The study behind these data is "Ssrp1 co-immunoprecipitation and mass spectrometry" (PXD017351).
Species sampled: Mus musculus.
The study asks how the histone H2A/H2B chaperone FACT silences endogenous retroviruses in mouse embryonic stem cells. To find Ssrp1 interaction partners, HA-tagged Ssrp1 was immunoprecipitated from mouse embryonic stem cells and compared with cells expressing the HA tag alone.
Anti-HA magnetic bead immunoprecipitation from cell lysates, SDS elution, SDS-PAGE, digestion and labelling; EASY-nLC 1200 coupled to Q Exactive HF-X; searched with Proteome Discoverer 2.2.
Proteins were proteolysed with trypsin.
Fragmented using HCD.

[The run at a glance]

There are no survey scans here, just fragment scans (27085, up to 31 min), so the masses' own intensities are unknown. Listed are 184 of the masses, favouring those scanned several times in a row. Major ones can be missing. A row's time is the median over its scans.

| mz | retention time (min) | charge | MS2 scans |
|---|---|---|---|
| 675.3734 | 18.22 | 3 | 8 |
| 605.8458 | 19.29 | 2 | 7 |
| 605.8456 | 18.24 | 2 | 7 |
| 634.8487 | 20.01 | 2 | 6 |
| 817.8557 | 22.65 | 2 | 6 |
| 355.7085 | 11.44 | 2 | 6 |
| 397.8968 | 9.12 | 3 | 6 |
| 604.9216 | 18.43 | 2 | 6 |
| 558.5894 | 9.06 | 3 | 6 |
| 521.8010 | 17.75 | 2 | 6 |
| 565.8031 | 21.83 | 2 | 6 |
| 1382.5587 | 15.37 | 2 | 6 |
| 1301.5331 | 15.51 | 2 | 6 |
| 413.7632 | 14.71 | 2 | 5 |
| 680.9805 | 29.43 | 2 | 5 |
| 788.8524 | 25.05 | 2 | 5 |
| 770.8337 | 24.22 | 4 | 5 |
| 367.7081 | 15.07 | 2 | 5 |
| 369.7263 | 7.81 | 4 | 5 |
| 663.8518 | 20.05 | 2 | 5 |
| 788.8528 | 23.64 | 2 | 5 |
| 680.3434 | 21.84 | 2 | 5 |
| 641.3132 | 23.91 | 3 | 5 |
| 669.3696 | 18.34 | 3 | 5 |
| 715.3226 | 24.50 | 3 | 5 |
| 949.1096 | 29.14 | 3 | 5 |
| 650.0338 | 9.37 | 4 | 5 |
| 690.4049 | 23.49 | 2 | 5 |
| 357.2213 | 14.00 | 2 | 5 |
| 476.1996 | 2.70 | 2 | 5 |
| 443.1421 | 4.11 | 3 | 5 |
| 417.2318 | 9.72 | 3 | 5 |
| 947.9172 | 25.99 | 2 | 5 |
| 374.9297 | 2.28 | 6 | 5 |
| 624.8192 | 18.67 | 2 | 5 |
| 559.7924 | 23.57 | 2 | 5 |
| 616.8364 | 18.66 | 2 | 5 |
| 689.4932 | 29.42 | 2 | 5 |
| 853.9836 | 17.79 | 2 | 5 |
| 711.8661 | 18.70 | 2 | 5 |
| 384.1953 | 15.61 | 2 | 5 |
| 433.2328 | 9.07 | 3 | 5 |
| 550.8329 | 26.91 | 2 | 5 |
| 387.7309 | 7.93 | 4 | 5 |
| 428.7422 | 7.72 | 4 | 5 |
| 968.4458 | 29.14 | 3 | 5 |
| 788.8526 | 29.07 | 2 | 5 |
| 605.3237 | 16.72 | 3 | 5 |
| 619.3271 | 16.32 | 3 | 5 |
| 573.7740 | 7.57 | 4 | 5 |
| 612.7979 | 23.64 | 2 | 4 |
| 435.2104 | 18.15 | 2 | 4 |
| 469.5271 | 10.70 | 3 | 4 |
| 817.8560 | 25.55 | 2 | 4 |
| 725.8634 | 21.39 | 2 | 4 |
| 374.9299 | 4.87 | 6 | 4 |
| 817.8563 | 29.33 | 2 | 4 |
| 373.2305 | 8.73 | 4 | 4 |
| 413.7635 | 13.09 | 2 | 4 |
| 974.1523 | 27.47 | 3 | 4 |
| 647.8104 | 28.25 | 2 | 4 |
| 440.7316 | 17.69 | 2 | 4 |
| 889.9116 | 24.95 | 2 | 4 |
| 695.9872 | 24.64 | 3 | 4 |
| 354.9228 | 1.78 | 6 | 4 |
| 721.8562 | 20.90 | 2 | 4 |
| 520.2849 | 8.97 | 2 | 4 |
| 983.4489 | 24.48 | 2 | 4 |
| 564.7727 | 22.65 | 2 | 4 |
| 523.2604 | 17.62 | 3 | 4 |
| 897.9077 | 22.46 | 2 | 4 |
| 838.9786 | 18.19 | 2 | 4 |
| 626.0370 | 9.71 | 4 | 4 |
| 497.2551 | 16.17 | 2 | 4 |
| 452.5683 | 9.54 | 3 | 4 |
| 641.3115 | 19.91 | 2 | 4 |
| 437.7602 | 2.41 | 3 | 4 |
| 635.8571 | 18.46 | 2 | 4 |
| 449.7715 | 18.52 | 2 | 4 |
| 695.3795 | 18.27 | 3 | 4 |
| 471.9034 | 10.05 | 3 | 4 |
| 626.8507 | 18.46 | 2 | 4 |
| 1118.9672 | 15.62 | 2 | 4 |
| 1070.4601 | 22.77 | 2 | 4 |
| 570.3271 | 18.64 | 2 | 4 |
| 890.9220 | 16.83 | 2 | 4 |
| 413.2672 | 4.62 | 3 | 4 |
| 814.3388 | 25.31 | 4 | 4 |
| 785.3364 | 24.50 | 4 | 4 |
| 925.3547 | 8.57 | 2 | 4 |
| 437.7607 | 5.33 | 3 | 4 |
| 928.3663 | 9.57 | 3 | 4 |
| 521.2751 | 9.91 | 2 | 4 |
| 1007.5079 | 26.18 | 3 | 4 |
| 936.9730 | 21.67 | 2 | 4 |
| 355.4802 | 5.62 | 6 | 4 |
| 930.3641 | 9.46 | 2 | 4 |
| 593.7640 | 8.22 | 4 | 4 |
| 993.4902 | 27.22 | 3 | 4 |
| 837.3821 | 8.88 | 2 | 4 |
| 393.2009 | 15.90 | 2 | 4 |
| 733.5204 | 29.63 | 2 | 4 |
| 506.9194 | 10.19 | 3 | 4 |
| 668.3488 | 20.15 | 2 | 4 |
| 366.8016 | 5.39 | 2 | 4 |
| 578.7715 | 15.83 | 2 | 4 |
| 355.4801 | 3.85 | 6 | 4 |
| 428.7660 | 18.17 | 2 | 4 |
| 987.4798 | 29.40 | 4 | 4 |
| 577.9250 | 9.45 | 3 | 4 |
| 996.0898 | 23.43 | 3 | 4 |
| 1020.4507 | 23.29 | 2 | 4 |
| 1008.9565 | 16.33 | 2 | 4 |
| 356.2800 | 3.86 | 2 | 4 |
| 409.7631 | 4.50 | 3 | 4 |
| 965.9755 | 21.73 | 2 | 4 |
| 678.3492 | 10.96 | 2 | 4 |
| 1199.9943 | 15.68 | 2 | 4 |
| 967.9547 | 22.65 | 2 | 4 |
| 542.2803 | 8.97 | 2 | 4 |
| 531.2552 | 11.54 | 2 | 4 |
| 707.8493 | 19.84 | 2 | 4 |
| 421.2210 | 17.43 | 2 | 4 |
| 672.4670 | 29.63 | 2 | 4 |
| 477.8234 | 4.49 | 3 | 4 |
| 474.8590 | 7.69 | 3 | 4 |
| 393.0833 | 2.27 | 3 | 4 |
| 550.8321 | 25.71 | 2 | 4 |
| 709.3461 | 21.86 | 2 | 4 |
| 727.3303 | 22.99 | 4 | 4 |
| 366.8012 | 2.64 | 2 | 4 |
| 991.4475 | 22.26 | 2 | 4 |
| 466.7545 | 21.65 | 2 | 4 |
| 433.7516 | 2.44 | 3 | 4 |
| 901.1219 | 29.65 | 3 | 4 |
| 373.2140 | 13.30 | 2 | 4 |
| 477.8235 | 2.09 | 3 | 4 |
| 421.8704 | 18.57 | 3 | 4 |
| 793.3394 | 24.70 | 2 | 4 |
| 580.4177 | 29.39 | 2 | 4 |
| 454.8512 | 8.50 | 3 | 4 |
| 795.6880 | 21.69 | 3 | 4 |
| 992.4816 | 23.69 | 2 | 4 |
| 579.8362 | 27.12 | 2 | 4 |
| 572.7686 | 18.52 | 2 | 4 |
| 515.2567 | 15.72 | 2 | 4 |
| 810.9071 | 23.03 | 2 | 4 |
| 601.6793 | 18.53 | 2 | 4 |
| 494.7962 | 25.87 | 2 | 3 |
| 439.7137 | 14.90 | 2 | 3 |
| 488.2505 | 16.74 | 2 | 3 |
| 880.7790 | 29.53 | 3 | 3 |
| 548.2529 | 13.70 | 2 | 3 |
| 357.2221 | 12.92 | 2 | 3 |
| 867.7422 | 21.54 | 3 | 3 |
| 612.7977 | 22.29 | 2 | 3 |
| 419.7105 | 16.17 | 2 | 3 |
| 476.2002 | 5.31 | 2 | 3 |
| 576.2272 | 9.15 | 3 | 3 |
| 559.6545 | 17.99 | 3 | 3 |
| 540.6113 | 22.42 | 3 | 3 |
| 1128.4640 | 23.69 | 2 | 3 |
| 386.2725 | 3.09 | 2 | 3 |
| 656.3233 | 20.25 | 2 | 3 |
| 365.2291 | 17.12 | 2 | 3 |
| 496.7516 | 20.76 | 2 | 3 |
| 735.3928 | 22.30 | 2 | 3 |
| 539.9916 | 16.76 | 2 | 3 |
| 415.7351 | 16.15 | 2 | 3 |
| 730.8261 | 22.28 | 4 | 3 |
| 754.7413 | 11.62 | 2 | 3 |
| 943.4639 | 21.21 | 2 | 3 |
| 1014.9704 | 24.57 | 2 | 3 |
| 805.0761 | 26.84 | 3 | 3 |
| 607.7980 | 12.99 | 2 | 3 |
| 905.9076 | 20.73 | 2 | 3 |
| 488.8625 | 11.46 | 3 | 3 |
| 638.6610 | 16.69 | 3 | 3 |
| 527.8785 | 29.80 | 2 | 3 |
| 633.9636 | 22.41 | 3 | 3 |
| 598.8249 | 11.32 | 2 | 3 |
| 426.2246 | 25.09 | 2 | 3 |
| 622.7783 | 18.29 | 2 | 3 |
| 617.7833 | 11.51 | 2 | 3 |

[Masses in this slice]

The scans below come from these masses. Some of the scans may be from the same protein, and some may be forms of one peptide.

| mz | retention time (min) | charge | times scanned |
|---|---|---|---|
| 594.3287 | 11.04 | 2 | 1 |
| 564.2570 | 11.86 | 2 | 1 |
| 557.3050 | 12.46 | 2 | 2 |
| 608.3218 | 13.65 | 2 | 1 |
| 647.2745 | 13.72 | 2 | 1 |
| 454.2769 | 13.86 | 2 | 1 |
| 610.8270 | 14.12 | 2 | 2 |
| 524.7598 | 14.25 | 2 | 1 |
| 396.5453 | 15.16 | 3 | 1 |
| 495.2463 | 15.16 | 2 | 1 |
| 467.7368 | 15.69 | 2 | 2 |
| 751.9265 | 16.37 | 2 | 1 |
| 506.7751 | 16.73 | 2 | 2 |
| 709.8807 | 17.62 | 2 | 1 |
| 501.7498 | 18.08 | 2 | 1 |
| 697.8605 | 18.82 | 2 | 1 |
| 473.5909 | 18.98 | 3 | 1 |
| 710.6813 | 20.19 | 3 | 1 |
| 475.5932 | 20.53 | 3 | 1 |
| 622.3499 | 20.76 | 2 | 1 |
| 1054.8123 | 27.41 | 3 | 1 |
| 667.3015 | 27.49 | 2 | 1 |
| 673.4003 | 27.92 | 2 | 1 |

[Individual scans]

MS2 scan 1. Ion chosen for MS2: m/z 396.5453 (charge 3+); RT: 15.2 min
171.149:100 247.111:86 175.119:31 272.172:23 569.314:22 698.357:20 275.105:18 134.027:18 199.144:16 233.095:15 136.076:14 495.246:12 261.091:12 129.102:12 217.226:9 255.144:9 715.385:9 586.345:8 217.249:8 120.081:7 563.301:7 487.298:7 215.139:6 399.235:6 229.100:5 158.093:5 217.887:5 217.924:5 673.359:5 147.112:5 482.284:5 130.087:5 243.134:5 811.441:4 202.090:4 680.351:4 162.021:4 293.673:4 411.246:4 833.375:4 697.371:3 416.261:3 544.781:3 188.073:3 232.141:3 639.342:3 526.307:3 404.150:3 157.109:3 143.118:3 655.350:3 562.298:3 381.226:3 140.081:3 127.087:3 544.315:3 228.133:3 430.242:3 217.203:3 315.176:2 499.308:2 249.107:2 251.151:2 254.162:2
Possible peptides:
1) VVC[+58.0055]LESARPR [probable]
Matched peaks:
157.109,y1-H2O
158.093,y1-NH3
171.149,a2
175.119,y1
199.144,b2
215.139,int(LE-CO)
233.095,int(VC[+58.0055]-CO)
243.134,int(LE)
247.111,int(C[+58.0055]L-CO)
254.162,y2-H2O
255.144,y2-NH3
261.091,int(VC[+58.0055])
272.172,y2
275.105,int(C[+58.0055]L)
293.673,y5++
315.176,int(SAR)
404.150,int(C[+58.0055]LE)
411.246,y3-NH3
482.284,y4-NH3
495.246,y8++
499.308,y4
544.781,y9++
569.314,y5-NH3
586.345,y5
697.371,y6-H2O
698.357,y6-NH3
715.385,y6
811.441,y7-NH3

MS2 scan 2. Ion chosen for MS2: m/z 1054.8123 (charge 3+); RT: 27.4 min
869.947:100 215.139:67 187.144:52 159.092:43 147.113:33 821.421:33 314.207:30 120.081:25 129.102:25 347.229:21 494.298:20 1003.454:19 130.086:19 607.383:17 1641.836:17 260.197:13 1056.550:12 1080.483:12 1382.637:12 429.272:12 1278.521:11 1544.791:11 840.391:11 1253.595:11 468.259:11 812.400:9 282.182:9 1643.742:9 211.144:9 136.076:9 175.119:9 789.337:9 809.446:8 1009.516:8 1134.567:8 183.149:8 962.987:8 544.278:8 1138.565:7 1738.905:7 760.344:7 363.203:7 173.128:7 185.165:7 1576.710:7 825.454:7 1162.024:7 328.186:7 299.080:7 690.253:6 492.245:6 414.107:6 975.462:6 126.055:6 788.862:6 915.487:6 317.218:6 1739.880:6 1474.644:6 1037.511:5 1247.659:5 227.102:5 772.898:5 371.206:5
Possible peptides:
1) TLVLDC[+58.0055]HYPEDEIGHEDEAESDIFSIK [probable]
Matched peaks:
120.081,imm(F)
129.102,y1-H2O
130.086,y1-NH3
136.076,imm(Y)
147.113,y1
187.144,a2
215.139,b2
227.102,int(PE)
260.197,y2
299.080,int(C[+58.0055]H)
314.207,b3
328.186,int(VLD)
347.229,y3
414.107,int(DC[+58.0055]H)
494.298,y4
607.383,y5
760.344,y13++
788.862,y14++
809.446,y7
812.400,a7
840.391,b7
975.462,a8
1003.454,b8
1009.516,y9
1080.483,y19++
1138.565,y10
1162.024,y20++
1253.595,y11
1278.521,b22++
1382.637,y12
1474.644,y25++
1576.710,y14

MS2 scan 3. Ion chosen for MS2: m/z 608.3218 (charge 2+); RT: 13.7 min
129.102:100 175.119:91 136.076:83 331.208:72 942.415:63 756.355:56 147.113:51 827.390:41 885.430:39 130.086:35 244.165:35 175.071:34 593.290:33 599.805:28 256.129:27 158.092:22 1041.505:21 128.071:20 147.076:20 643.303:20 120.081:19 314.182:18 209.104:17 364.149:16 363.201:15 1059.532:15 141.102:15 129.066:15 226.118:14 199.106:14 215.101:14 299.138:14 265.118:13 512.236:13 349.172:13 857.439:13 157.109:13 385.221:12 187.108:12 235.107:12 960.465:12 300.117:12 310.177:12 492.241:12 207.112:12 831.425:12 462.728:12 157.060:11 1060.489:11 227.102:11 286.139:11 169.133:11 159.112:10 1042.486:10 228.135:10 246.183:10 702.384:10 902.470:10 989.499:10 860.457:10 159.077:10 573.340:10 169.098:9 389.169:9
Possible peptides:
1) RVEEELEK(fo)R [probable]
Matched peaks:
157.109,y1-H2O
158.092,y1-NH3
175.119,y1
314.182,y2-NH3
331.208,y2
385.221,b3
573.340,y4
599.805,parent-NH3++
643.303,b5
702.384,y5
831.425,y6
857.439,a7
885.430,b7
960.465,y7
1041.505,b8
1059.532,y8

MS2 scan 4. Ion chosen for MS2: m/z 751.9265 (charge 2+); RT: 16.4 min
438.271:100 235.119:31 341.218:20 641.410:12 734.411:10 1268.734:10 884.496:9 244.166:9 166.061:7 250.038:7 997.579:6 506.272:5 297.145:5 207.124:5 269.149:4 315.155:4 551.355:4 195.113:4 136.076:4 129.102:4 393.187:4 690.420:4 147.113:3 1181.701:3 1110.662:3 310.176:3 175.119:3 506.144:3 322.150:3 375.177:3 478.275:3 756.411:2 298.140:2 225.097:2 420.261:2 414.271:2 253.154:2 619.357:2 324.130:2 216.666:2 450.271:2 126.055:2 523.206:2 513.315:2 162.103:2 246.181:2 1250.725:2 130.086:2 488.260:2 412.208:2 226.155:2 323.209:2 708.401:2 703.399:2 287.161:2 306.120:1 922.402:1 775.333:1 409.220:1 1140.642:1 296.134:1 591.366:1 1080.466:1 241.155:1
Possible peptides:
1) PHSALLGADARPGLK [secure]
Matched peaks:
129.102,y1-H2O
130.086,y1-NH3
147.113,y1
207.124,a2
235.119,b2
296.134,int(HSA)
322.150,b3
375.177,b4-H2O
393.187,b4
409.220,int(HSAL)
414.271,y4
478.275,a5
488.260,b5-H2O
506.272,b5
591.366,a6
619.357,b6
641.410,y6
703.399,y14++
884.496,y9
997.579,y10
1110.662,y11
1181.701,y12
1250.725,y13-H2O
1268.734,y13

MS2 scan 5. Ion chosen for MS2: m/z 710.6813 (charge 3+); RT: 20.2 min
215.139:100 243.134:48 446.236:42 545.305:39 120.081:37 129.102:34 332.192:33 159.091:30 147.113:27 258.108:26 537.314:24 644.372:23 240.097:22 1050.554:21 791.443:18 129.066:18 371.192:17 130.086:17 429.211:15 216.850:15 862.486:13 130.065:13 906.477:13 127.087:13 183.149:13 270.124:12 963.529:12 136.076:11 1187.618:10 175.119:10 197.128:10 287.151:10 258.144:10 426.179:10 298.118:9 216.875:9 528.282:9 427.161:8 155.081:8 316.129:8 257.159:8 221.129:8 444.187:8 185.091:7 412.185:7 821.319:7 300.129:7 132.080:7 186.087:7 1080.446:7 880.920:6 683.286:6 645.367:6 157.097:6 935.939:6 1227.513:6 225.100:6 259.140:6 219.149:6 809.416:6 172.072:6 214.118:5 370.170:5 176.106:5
Possible peptides:
1) IEQWEQEHSTAFVVNGQK [secure]
Matched peaks:
120.081,imm(F)
129.102,y1-H2O
130.086,y1-NH3
147.113,y1
159.091,imm(W)
172.072,int(NG)
186.087,int(GQ)
214.118,int(VN)
215.139,a2
225.100,int(HS)
240.097,int(EQ-H2O)
243.134,b2
257.159,y2-H2O
258.108,int(EQ)
258.144,y2-NH3
298.118,int(WE-H2O)
300.129,int(NGQ)
316.129,int(WE)
332.192,y3
371.192,b3
426.179,int(EQW-H2O)
429.211,y4-NH3
444.187,int(EQW)
446.236,y4
528.282,y5-NH3
545.305,y5
644.372,y6
791.443,y7
862.486,y8
935.939,y16-NH3++
963.529,y9
1050.554,y10
1187.618,y11

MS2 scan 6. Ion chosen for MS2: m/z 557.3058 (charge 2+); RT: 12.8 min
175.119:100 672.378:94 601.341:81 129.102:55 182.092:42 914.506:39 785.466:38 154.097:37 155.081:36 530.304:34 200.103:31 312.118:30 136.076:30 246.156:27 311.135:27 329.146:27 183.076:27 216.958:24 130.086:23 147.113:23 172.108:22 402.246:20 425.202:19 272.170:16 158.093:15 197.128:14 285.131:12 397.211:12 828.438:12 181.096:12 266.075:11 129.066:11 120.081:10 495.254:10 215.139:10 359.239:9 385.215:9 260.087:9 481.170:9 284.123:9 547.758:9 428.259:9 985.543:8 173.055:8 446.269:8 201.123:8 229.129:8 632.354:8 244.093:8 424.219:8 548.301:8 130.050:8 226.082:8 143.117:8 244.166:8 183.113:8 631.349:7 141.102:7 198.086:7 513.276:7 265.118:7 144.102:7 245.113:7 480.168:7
Possible peptides:
1) QAELAAQK(fo)AR [probable]
Matched peaks:
158.093,y1-NH3
172.108,a2
175.119,y1
182.092,b2-H2O
183.076,b2-NH3
200.103,b2
229.129,y2-NH3
246.156,y2
311.135,b3-H2O
312.118,b3-NH3
329.146,b3
402.246,y3
424.219,b4-H2O
425.202,b4-NH3
495.254,b5-H2O
530.304,y4
548.301,parent-H2O++
601.341,y5
672.378,y6
785.466,y7
914.506,y8
985.543,y9

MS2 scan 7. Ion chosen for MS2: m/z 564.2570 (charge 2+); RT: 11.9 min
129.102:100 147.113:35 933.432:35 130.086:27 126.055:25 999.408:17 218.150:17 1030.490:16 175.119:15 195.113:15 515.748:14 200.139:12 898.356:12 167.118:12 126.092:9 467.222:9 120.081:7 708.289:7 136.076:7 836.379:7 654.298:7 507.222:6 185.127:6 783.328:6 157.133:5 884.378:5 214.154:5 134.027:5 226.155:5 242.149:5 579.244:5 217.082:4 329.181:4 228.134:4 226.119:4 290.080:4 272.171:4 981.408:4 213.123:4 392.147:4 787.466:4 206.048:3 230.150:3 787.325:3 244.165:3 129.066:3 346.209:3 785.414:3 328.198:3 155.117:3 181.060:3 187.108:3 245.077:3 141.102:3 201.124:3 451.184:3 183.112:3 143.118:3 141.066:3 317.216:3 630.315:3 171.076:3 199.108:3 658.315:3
Possible peptides:
1) KTDEFC[+58.0055]QAK [probable]
Matched peaks:
120.081,imm(F)
129.102,y1-H2O
130.086,y1-NH3
147.113,y1
200.139,y2-H2O
201.124,y2-NH3
213.123,b2-NH3
218.150,y2
230.150,b2
328.198,y3-H2O
329.181,y3-NH3
346.209,y3
392.147,int(DEF)
507.222,y4
654.298,y5
783.328,y6
898.356,y7
981.408,b8
999.408,y8

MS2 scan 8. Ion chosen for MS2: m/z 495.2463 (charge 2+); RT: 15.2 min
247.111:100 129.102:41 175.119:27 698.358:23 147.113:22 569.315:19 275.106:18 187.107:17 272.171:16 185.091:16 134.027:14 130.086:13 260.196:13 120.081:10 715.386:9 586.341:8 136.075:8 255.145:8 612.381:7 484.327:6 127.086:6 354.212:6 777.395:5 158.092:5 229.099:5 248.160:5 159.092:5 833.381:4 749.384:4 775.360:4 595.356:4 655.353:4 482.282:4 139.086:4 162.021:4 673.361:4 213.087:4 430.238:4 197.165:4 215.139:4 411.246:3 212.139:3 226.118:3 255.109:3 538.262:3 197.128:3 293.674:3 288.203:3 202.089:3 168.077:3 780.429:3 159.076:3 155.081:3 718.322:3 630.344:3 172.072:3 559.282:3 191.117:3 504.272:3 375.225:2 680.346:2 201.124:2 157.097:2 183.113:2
Against scan 1, this peptide measures about 198.14 Da lighter. Shared peaks include that scan's y1, y2, y5, y5++ and y6.
Possible peptides:
1) C[+58.0055]LESARPR [uncertain]
Matched peaks:
134.027,a1
158.092,y1-NH3
159.076,int(SA)
175.119,y1
247.111,a2
255.145,y2-NH3
272.171,y2
275.106,b2
293.674,y5++
411.246,y3-NH3
482.282,y4-NH3
569.315,y5-NH3
586.341,y5
698.358,y6-NH3
715.386,y6
718.322,b6

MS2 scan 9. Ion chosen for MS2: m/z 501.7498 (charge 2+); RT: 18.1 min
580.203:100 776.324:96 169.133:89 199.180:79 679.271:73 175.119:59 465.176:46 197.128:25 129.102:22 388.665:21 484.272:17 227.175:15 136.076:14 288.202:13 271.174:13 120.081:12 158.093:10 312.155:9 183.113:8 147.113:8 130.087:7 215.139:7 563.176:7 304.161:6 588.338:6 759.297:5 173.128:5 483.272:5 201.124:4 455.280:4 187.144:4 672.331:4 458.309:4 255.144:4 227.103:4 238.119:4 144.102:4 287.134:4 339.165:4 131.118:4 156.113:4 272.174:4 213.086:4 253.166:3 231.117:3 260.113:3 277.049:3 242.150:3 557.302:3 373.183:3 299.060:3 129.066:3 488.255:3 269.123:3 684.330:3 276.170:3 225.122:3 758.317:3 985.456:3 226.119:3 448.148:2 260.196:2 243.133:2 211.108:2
Possible peptides:
1) LLPVDC[+58.0055]ER [probable]
Matched peaks:
158.093,y1-NH3
169.133,int(PV-CO)
175.119,y1
197.128,int(PV)
199.180,a2
227.175,b2
277.049,int(DC[+58.0055])
287.134,y2-NH3
304.161,y2
312.155,int(PVD)
388.665,y6++
448.148,y3-NH3
465.176,y3
563.176,y4-NH3
580.203,y4
679.271,y5
758.317,y6-H2O
759.297,y6-NH3
776.324,y6

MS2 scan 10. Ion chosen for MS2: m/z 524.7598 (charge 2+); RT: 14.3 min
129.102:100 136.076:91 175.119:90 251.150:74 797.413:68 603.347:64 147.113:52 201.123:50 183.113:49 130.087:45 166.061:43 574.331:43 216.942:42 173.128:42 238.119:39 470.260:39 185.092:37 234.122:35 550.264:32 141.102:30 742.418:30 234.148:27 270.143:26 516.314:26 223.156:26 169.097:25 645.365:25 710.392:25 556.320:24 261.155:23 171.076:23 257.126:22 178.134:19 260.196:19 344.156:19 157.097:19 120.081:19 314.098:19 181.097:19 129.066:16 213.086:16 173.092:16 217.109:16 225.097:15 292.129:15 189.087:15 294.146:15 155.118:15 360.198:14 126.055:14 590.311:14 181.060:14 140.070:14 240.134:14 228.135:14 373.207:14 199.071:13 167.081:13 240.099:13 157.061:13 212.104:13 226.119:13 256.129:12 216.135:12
Possible peptides:
1) ETVESLENK [probable]
Matched peaks:
129.102,y1-H2O
130.087,y1-NH3
147.113,y1
213.086,b2-H2O
261.155,y2
590.311,y5

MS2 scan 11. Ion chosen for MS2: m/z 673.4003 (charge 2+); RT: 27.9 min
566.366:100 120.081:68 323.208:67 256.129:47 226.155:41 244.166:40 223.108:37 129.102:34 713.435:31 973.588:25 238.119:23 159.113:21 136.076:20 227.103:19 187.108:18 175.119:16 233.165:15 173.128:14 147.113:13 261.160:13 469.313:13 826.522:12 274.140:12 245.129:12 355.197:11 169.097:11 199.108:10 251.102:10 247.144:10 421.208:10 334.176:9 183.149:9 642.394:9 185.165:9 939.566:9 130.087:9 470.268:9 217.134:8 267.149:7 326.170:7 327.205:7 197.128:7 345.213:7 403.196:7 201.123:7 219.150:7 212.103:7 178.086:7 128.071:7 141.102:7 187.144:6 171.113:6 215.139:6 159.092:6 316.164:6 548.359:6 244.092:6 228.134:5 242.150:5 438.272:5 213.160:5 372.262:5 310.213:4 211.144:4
Possible peptides: no reliable match

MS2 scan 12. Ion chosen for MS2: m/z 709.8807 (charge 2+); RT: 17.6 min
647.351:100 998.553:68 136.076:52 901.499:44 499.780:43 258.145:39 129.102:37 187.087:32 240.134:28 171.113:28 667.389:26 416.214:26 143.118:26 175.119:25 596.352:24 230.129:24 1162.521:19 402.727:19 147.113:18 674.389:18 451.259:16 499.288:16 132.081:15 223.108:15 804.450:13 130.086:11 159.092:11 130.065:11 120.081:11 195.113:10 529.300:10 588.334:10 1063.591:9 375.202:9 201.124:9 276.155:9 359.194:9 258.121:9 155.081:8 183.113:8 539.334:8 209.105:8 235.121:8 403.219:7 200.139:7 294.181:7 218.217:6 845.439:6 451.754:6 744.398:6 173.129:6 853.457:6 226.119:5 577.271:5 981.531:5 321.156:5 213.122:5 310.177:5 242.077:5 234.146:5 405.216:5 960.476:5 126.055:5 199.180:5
Possible peptides:
1) GLSYPPHAGPGPLR [secure]
Matched peaks:
136.076,imm(Y)
143.118,a2
155.081,int(GP)
171.113,b2
173.129,int(LS-CO)
175.119,y1
183.113,int(LS-H2O)
195.113,int(PP)
201.124,int(LS)
209.105,int(HA)
226.119,int(AGP)
235.121,int(PH)
240.134,b3-H2O
258.145,b3
402.727,y8++
499.780,y10++
539.334,y5
596.352,y6
667.389,y7
804.450,y8
901.499,y9
981.531,y10-NH3
998.553,y10

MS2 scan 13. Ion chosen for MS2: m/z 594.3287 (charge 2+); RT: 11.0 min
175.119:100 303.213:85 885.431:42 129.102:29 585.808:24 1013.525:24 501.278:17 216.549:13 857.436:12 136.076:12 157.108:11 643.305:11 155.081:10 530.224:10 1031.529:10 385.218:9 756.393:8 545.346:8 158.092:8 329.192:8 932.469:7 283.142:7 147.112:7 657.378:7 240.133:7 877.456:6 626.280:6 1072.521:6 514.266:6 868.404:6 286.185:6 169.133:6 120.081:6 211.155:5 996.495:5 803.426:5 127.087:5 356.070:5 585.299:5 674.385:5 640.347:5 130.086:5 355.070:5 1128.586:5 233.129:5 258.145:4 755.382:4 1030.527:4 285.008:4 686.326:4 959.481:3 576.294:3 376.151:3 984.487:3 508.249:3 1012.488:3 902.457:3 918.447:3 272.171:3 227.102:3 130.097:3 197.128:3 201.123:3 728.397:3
Against scan 3, this peptide measures about 27.99 Da lighter. The peaks in common include scan 3's b3, b5, b7 and y1. Moved by the same mass: scan 3's b8 to 1013.525, y2 to 303.213, y4 to 545.346, y5 to 674.385, y6 to 803.426.
Possible peptides:
1) RVEEELEKR [probable]
Matched peaks:
157.108,y1-H2O
158.092,y1-NH3
175.119,y1
240.133,int(EK-H2O)
258.145,int(EK)
286.185,y2-NH3
303.213,y2
385.218,b3
514.266,b4
545.346,y4
585.808,parent-NH3++
626.280,b5-NH3
643.305,b5
674.385,y5
728.397,a6
756.393,b6
803.426,y6
857.436,a7
868.404,b7-NH3
885.431,b7
932.469,y7
996.495,b8-NH3
1013.525,b8
1031.529,y8

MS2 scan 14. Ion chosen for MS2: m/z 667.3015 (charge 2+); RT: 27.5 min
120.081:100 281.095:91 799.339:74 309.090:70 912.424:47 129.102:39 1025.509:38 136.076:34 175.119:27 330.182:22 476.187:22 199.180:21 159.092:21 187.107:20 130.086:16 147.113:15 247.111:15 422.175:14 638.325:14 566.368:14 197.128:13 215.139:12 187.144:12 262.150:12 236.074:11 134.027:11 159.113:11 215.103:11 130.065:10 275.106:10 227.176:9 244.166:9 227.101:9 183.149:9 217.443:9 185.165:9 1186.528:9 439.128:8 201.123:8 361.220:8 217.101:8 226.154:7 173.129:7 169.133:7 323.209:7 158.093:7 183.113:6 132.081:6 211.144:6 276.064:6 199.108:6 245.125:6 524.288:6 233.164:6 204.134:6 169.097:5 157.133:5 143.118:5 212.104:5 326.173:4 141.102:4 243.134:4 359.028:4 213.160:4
Possible peptides:
1) FC[+58.0055]LIC[+58.0055]NYVSR [probable]
Matched peaks:
120.081,imm(F)
136.076,imm(Y)
158.093,y1-NH3
159.113,int(VS-CO)
169.097,int(VS-H2O)
175.119,y1
187.107,int(VS)
199.180,int(LI-CO)
227.176,int(LI)
245.125,y2-NH3
247.111,int(C[+58.0055]L-CO)
262.150,y2
275.106,int(C[+58.0055]L)
276.064,int(C[+58.0055]N)
281.095,a2
309.090,b2
361.220,y3
422.175,b3
439.128,int(C[+58.0055]NY)
638.325,y5
799.339,y6
912.424,y7
1025.509,y8
1186.528,y9

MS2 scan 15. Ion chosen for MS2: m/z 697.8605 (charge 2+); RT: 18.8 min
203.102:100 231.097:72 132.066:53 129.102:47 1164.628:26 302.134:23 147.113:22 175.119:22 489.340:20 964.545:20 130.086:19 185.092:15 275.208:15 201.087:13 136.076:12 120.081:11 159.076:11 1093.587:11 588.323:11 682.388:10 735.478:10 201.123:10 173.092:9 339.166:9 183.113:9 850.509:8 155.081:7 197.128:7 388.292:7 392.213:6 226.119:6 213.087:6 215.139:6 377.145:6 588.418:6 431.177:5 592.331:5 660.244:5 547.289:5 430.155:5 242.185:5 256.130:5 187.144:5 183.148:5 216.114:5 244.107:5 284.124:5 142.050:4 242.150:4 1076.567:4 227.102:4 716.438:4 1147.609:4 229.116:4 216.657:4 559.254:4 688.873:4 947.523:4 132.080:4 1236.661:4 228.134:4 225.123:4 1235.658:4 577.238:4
Possible peptides:
1) (ac)-TSAENDFVTIKK [probable]
Matched peaks:
120.081,imm(F)
129.102,y1-H2O
130.086,y1-NH3
147.113,y1
159.076,int(SA)
173.092,int(AE-CO)
183.113,int(VT-H2O)
187.144,int(TI-CO)
197.128,int(TI-H2O)
201.087,int(AE)
201.123,int(VT)
203.102,a2
213.087,b2-H2O
215.139,int(TI)
231.097,b2
242.185,int(IK)
275.208,y2
284.124,b3-H2O
302.134,b3
377.145,int(NDF)
388.292,y3
430.155,int(AEND)
431.177,b4
489.340,y4
660.244,b6
735.478,y6
850.509,y7
947.523,y8-NH3
964.545,y8
1076.567,y9-NH3
1093.587,y9
1147.609,y10-NH3
1164.628,y10

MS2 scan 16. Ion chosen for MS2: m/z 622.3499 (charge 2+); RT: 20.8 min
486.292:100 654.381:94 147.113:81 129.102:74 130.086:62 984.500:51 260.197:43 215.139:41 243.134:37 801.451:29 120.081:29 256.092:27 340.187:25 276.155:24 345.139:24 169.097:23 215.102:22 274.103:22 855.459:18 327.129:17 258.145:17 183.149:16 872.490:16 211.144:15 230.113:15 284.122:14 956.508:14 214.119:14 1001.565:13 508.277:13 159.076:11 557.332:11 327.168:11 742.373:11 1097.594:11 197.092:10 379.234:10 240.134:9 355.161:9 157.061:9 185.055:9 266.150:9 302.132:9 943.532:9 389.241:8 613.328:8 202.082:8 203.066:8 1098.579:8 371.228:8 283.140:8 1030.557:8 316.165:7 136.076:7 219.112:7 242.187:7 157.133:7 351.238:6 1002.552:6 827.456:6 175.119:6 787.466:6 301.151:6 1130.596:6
Possible peptides:
1) LEVDRLEELK [secure]
Matched peaks:
129.102,y1-H2O
130.086,y1-NH3
147.113,y1
215.139,a2
242.187,y2-H2O
243.134,b2
260.197,y2
371.228,y3-H2O
389.241,y3
613.328,b5
787.466,y6
827.456,a7
855.459,b7
956.508,a8
984.500,b8
1001.565,y8
1097.594,b9
1130.596,y9

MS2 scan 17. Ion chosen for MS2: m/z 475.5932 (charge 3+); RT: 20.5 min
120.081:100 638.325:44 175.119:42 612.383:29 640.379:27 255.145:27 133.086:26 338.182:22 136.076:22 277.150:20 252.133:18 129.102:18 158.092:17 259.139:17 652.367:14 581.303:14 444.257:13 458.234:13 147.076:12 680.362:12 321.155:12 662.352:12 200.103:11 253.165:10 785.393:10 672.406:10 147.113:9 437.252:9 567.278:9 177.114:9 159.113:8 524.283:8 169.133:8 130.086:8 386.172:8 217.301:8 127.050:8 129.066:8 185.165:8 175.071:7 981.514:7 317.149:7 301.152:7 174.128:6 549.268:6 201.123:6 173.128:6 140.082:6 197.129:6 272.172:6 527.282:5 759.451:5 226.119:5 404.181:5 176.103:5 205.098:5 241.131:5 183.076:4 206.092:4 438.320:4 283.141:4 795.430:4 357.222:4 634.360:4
Possible peptides:
1) SSIRPVFGGSVYR [secure]
Matched peaks:
120.081,imm(F)
136.076,imm(Y)
147.076,a2
158.092,y1-NH3
169.133,int(PV-CO)
173.128,int(SI-CO)
175.071,b2
175.119,y1
197.129,int(PV)
201.123,int(SI)
205.098,int(FG)
301.152,int(GGSV)
321.155,y2-NH3
338.182,y2
357.222,int(SIR)
437.252,y3
444.257,b4
524.283,y4
581.303,y5
612.383,a6
638.325,y6
640.379,b6
785.393,y7
981.514,y9

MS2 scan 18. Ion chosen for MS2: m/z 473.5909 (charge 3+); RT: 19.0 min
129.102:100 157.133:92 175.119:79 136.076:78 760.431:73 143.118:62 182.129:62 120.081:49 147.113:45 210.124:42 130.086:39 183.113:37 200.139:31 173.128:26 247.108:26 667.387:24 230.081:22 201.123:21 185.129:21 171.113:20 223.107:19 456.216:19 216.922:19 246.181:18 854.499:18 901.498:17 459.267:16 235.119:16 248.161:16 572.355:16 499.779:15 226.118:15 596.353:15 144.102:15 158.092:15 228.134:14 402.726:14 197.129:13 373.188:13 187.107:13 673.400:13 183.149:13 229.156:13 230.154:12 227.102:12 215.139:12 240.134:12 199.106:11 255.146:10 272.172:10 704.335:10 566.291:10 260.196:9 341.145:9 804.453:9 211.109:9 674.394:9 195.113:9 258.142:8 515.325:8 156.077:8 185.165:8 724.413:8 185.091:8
Same neutral mass as scan 12, in a different charge state. The peaks in common include that scan's b3, y1, y6, y7, y8, y8++, y9 and y10++.
Possible peptides:
1) GLSYPPHAGPGPLR [secure]
Matched peaks:
136.076,imm(Y)
143.118,a2
158.092,y1-NH3
171.113,b2
175.119,y1
226.118,int(AGP)
240.134,b3-H2O
258.142,b3
402.726,y8++
499.779,y10++
596.353,y6
667.387,y7
804.453,y8
901.498,y9

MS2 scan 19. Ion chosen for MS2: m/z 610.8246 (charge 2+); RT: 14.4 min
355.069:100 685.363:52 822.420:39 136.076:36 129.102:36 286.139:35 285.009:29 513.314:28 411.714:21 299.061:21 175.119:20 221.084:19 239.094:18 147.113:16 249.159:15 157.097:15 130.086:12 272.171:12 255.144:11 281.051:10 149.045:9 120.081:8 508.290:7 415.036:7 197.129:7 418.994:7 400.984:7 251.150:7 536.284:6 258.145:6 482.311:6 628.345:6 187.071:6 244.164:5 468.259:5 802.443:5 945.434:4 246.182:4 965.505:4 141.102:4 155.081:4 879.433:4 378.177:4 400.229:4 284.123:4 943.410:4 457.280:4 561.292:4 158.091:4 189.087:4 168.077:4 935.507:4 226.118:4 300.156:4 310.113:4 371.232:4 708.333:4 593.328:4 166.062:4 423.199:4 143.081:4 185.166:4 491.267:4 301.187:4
Possible peptides:
1) GELHRDPLGAR [probable]
Matched peaks:
158.091,y1-NH3
175.119,y1
187.071,b2
300.156,b3
513.314,y5
628.345,y6

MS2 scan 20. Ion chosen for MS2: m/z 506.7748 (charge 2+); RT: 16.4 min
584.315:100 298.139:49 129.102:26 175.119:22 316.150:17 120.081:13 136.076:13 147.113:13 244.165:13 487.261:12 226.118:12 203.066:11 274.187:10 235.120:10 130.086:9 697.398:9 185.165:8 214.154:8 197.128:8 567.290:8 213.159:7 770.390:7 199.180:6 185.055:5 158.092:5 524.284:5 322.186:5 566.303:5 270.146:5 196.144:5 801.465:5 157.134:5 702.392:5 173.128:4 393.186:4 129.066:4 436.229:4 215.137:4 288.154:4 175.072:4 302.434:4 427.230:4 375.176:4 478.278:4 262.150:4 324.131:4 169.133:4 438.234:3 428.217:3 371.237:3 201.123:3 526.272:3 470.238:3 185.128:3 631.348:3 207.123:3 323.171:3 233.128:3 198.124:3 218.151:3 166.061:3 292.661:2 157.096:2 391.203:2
Possible peptides:
1) DSLIPPQSR [secure]
Matched peaks:
158.092,y1-NH3
173.128,int(SL-CO)
175.072,a2
175.119,y1
185.055,b2-H2O
198.124,int(PQ-CO)
201.123,int(SL)
203.066,b2
226.118,int(PQ)
262.150,y2
288.154,a3
292.661,y5++
298.139,b3-H2O
316.150,b3
323.171,int(PPQ)
470.238,y4-NH3
487.261,y4
566.303,y5-H2O
567.290,y5-NH3
584.315,y5
697.398,y6

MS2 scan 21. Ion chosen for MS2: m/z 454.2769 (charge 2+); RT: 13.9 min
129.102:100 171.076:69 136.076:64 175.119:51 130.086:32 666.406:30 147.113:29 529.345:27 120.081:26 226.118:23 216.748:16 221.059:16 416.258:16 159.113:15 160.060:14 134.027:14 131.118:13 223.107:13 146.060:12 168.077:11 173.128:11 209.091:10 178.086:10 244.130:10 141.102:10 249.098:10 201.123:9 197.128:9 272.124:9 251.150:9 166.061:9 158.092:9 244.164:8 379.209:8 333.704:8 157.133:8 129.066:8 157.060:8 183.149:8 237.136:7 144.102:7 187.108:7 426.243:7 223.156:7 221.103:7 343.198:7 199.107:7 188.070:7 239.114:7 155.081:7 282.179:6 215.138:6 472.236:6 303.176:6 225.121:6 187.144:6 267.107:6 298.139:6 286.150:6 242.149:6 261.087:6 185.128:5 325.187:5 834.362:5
Possible peptides:
1) LQHLIQR [probable]
Matched peaks:
158.092,y1-NH3
175.119,y1
225.121,b2-NH3
242.149,b2
286.150,y2-NH3
303.176,y2
325.187,y5-NH3++
333.704,y5++
379.209,b3
416.258,y3
529.345,y4
666.406,y5

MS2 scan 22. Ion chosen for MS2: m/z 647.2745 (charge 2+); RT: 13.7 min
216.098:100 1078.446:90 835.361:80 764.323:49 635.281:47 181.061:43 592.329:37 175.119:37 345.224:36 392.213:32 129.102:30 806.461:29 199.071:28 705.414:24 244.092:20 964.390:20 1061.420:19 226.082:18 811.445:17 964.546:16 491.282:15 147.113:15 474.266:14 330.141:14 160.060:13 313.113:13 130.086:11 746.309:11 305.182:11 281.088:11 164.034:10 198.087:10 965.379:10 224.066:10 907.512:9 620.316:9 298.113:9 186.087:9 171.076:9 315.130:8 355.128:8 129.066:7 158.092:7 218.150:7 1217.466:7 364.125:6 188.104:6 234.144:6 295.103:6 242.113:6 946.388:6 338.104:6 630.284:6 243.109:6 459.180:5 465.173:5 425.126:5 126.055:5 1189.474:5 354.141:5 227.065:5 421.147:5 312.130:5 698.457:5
Possible peptides:
1) SQNEAEC[+58.0055]EGLR [probable]
Matched peaks:
158.092,y1-NH3
175.119,y1
188.104,a2
198.087,b2-H2O
199.071,b2-NH3
216.098,b2
226.082,int(NE-H2O)
243.109,int(QN)
244.092,int(NE)
312.130,b3-H2O
313.113,b3-NH3
315.130,int(NEA)
330.141,b3
345.224,y3
459.180,b4
474.266,y4
635.281,y5
746.309,y6-H2O
764.323,y6
835.361,y7
946.388,y8-H2O
1061.420,y9-NH3
1078.446,y9
1189.474,y10-NH3

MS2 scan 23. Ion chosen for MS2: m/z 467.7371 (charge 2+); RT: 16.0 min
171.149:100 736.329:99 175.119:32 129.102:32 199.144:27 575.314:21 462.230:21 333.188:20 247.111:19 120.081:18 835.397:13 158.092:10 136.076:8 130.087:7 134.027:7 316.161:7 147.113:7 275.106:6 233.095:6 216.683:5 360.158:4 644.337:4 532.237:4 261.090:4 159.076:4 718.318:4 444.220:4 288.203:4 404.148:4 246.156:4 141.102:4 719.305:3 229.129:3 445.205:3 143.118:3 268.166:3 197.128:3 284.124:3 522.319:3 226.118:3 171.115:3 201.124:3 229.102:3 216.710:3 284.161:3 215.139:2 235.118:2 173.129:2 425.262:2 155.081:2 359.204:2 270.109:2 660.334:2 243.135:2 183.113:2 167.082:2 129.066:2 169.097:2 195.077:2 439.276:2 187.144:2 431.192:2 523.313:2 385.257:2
Compared with scan 1, the neutral mass is about 253.15 Da lighter. The peaks in common include that scan's b2 and y1. Shifted by that mass: that scan's y4 to 246.156 (y2 here), y5 to 333.188 (y3 here), y6 to 462.230 (y4 here).
Possible peptides:
1) VVC[+58.0055]LESAR [probable]
Matched peaks:
158.092,y1-NH3
159.076,int(SA)
171.149,a2
175.119,y1
199.144,b2
215.139,int(LE-CO)
229.129,y2-NH3
233.095,int(VC[+58.0055]-CO)
243.135,int(LE)
246.156,y2
247.111,int(C[+58.0055]L-CO)
261.090,int(VC[+58.0055])
275.106,int(C[+58.0055]L)
316.161,y3-NH3
333.188,y3
360.158,b3
404.148,int(C[+58.0055]LE)
444.220,y4-H2O
445.205,y4-NH3
462.230,y4
575.314,y5
718.318,y6-H2O
719.305,y6-NH3
736.329,y6
835.397,y7

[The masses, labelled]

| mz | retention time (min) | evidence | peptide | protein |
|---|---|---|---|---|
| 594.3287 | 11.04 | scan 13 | RVEEELEKR | Arglu1 |
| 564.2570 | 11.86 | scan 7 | KTDEFC[+58.0055]QAK | Lemd2 |
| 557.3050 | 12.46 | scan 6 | QAELAAQK(fo)AR | Arglu1 |
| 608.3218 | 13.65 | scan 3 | RVEEELEK(fo)R | Arglu1 |
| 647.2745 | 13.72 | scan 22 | SQNEAEC[+58.0055]EGLR | Prc1 |
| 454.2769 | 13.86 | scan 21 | LQHLIQR | Cep135 |
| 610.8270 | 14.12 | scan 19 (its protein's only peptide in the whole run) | GELHRDPLGAR | Iqsec2 (rests on one peptide) |
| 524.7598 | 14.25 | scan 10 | ETVESLENK | Cep135 |
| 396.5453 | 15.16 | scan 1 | VVC[+58.0055]LESARPR | Lemd2 |
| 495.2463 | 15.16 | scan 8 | C[+58.0055]LESARPR (uncertain) | Lemd2, if the peptide is right |
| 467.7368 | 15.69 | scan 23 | VVC[+58.0055]LESAR | Lemd2 |
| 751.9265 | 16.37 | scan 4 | PHSALLGADARPGLK | Lemd2 |
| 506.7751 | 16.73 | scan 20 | DSLIPPQSR | Lemd2 |
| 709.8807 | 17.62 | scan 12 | GLSYPPHAGPGPLR | Lemd2 |
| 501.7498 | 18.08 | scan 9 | LLPVDC[+58.0055]ER | Lemd2 |
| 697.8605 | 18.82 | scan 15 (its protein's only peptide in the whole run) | (ac)-TSAENDFVTIKK | Krt2 (or a close relative), a contaminant (rests on one peptide) |
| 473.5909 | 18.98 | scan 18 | GLSYPPHAGPGPLR | Lemd2 |
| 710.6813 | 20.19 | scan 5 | IEQWEQEHSTAFVVNGQK | Prc1 |
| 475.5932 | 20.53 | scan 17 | SSIRPVFGGSVYR | Prc1 |
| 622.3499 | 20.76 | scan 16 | LEVDRLEELK | Prc1 |
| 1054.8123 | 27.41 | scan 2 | TLVLDC[+58.0055]HYPEDEIGHEDEAESDIFSIK | C1qbp |
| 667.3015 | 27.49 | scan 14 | FC[+58.0055]LIC[+58.0055]NYVSR | Rfc4 |
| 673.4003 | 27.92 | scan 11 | no label | - |

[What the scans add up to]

- Scans 1, 4, 7, 9, 12, 18, 20 and 23: 7 peptides of LEM domain-containing protein 2 (Lemd2, Q6DVA0). These scans cover residues 128-141, 180-194, 256-272, 361-370 and 454-462 of its 511 residues. Scan 8 may belong here too.
- Scans 3, 6 and 13: 2 peptides of Arginine and glutamate-rich protein 1 (Arglu1, Q3UL36). These scans cover residues 139-147 and 179-188 of its 271 residues.
- Scans 5, 16, 17 and 22: 4 peptides of Protein regulator of cytokinesis 1 (Prc1, Q99K43). These scans cover residues 230-240, 277-286, 410-427 and 497-509 of its 603 residues.
- Scans 10 and 21: 2 peptides of Centrosomal protein of 135 kDa (Cep135, Q6P5D4). These scans cover residues 464-470 and 636-644 of its 1140 residues.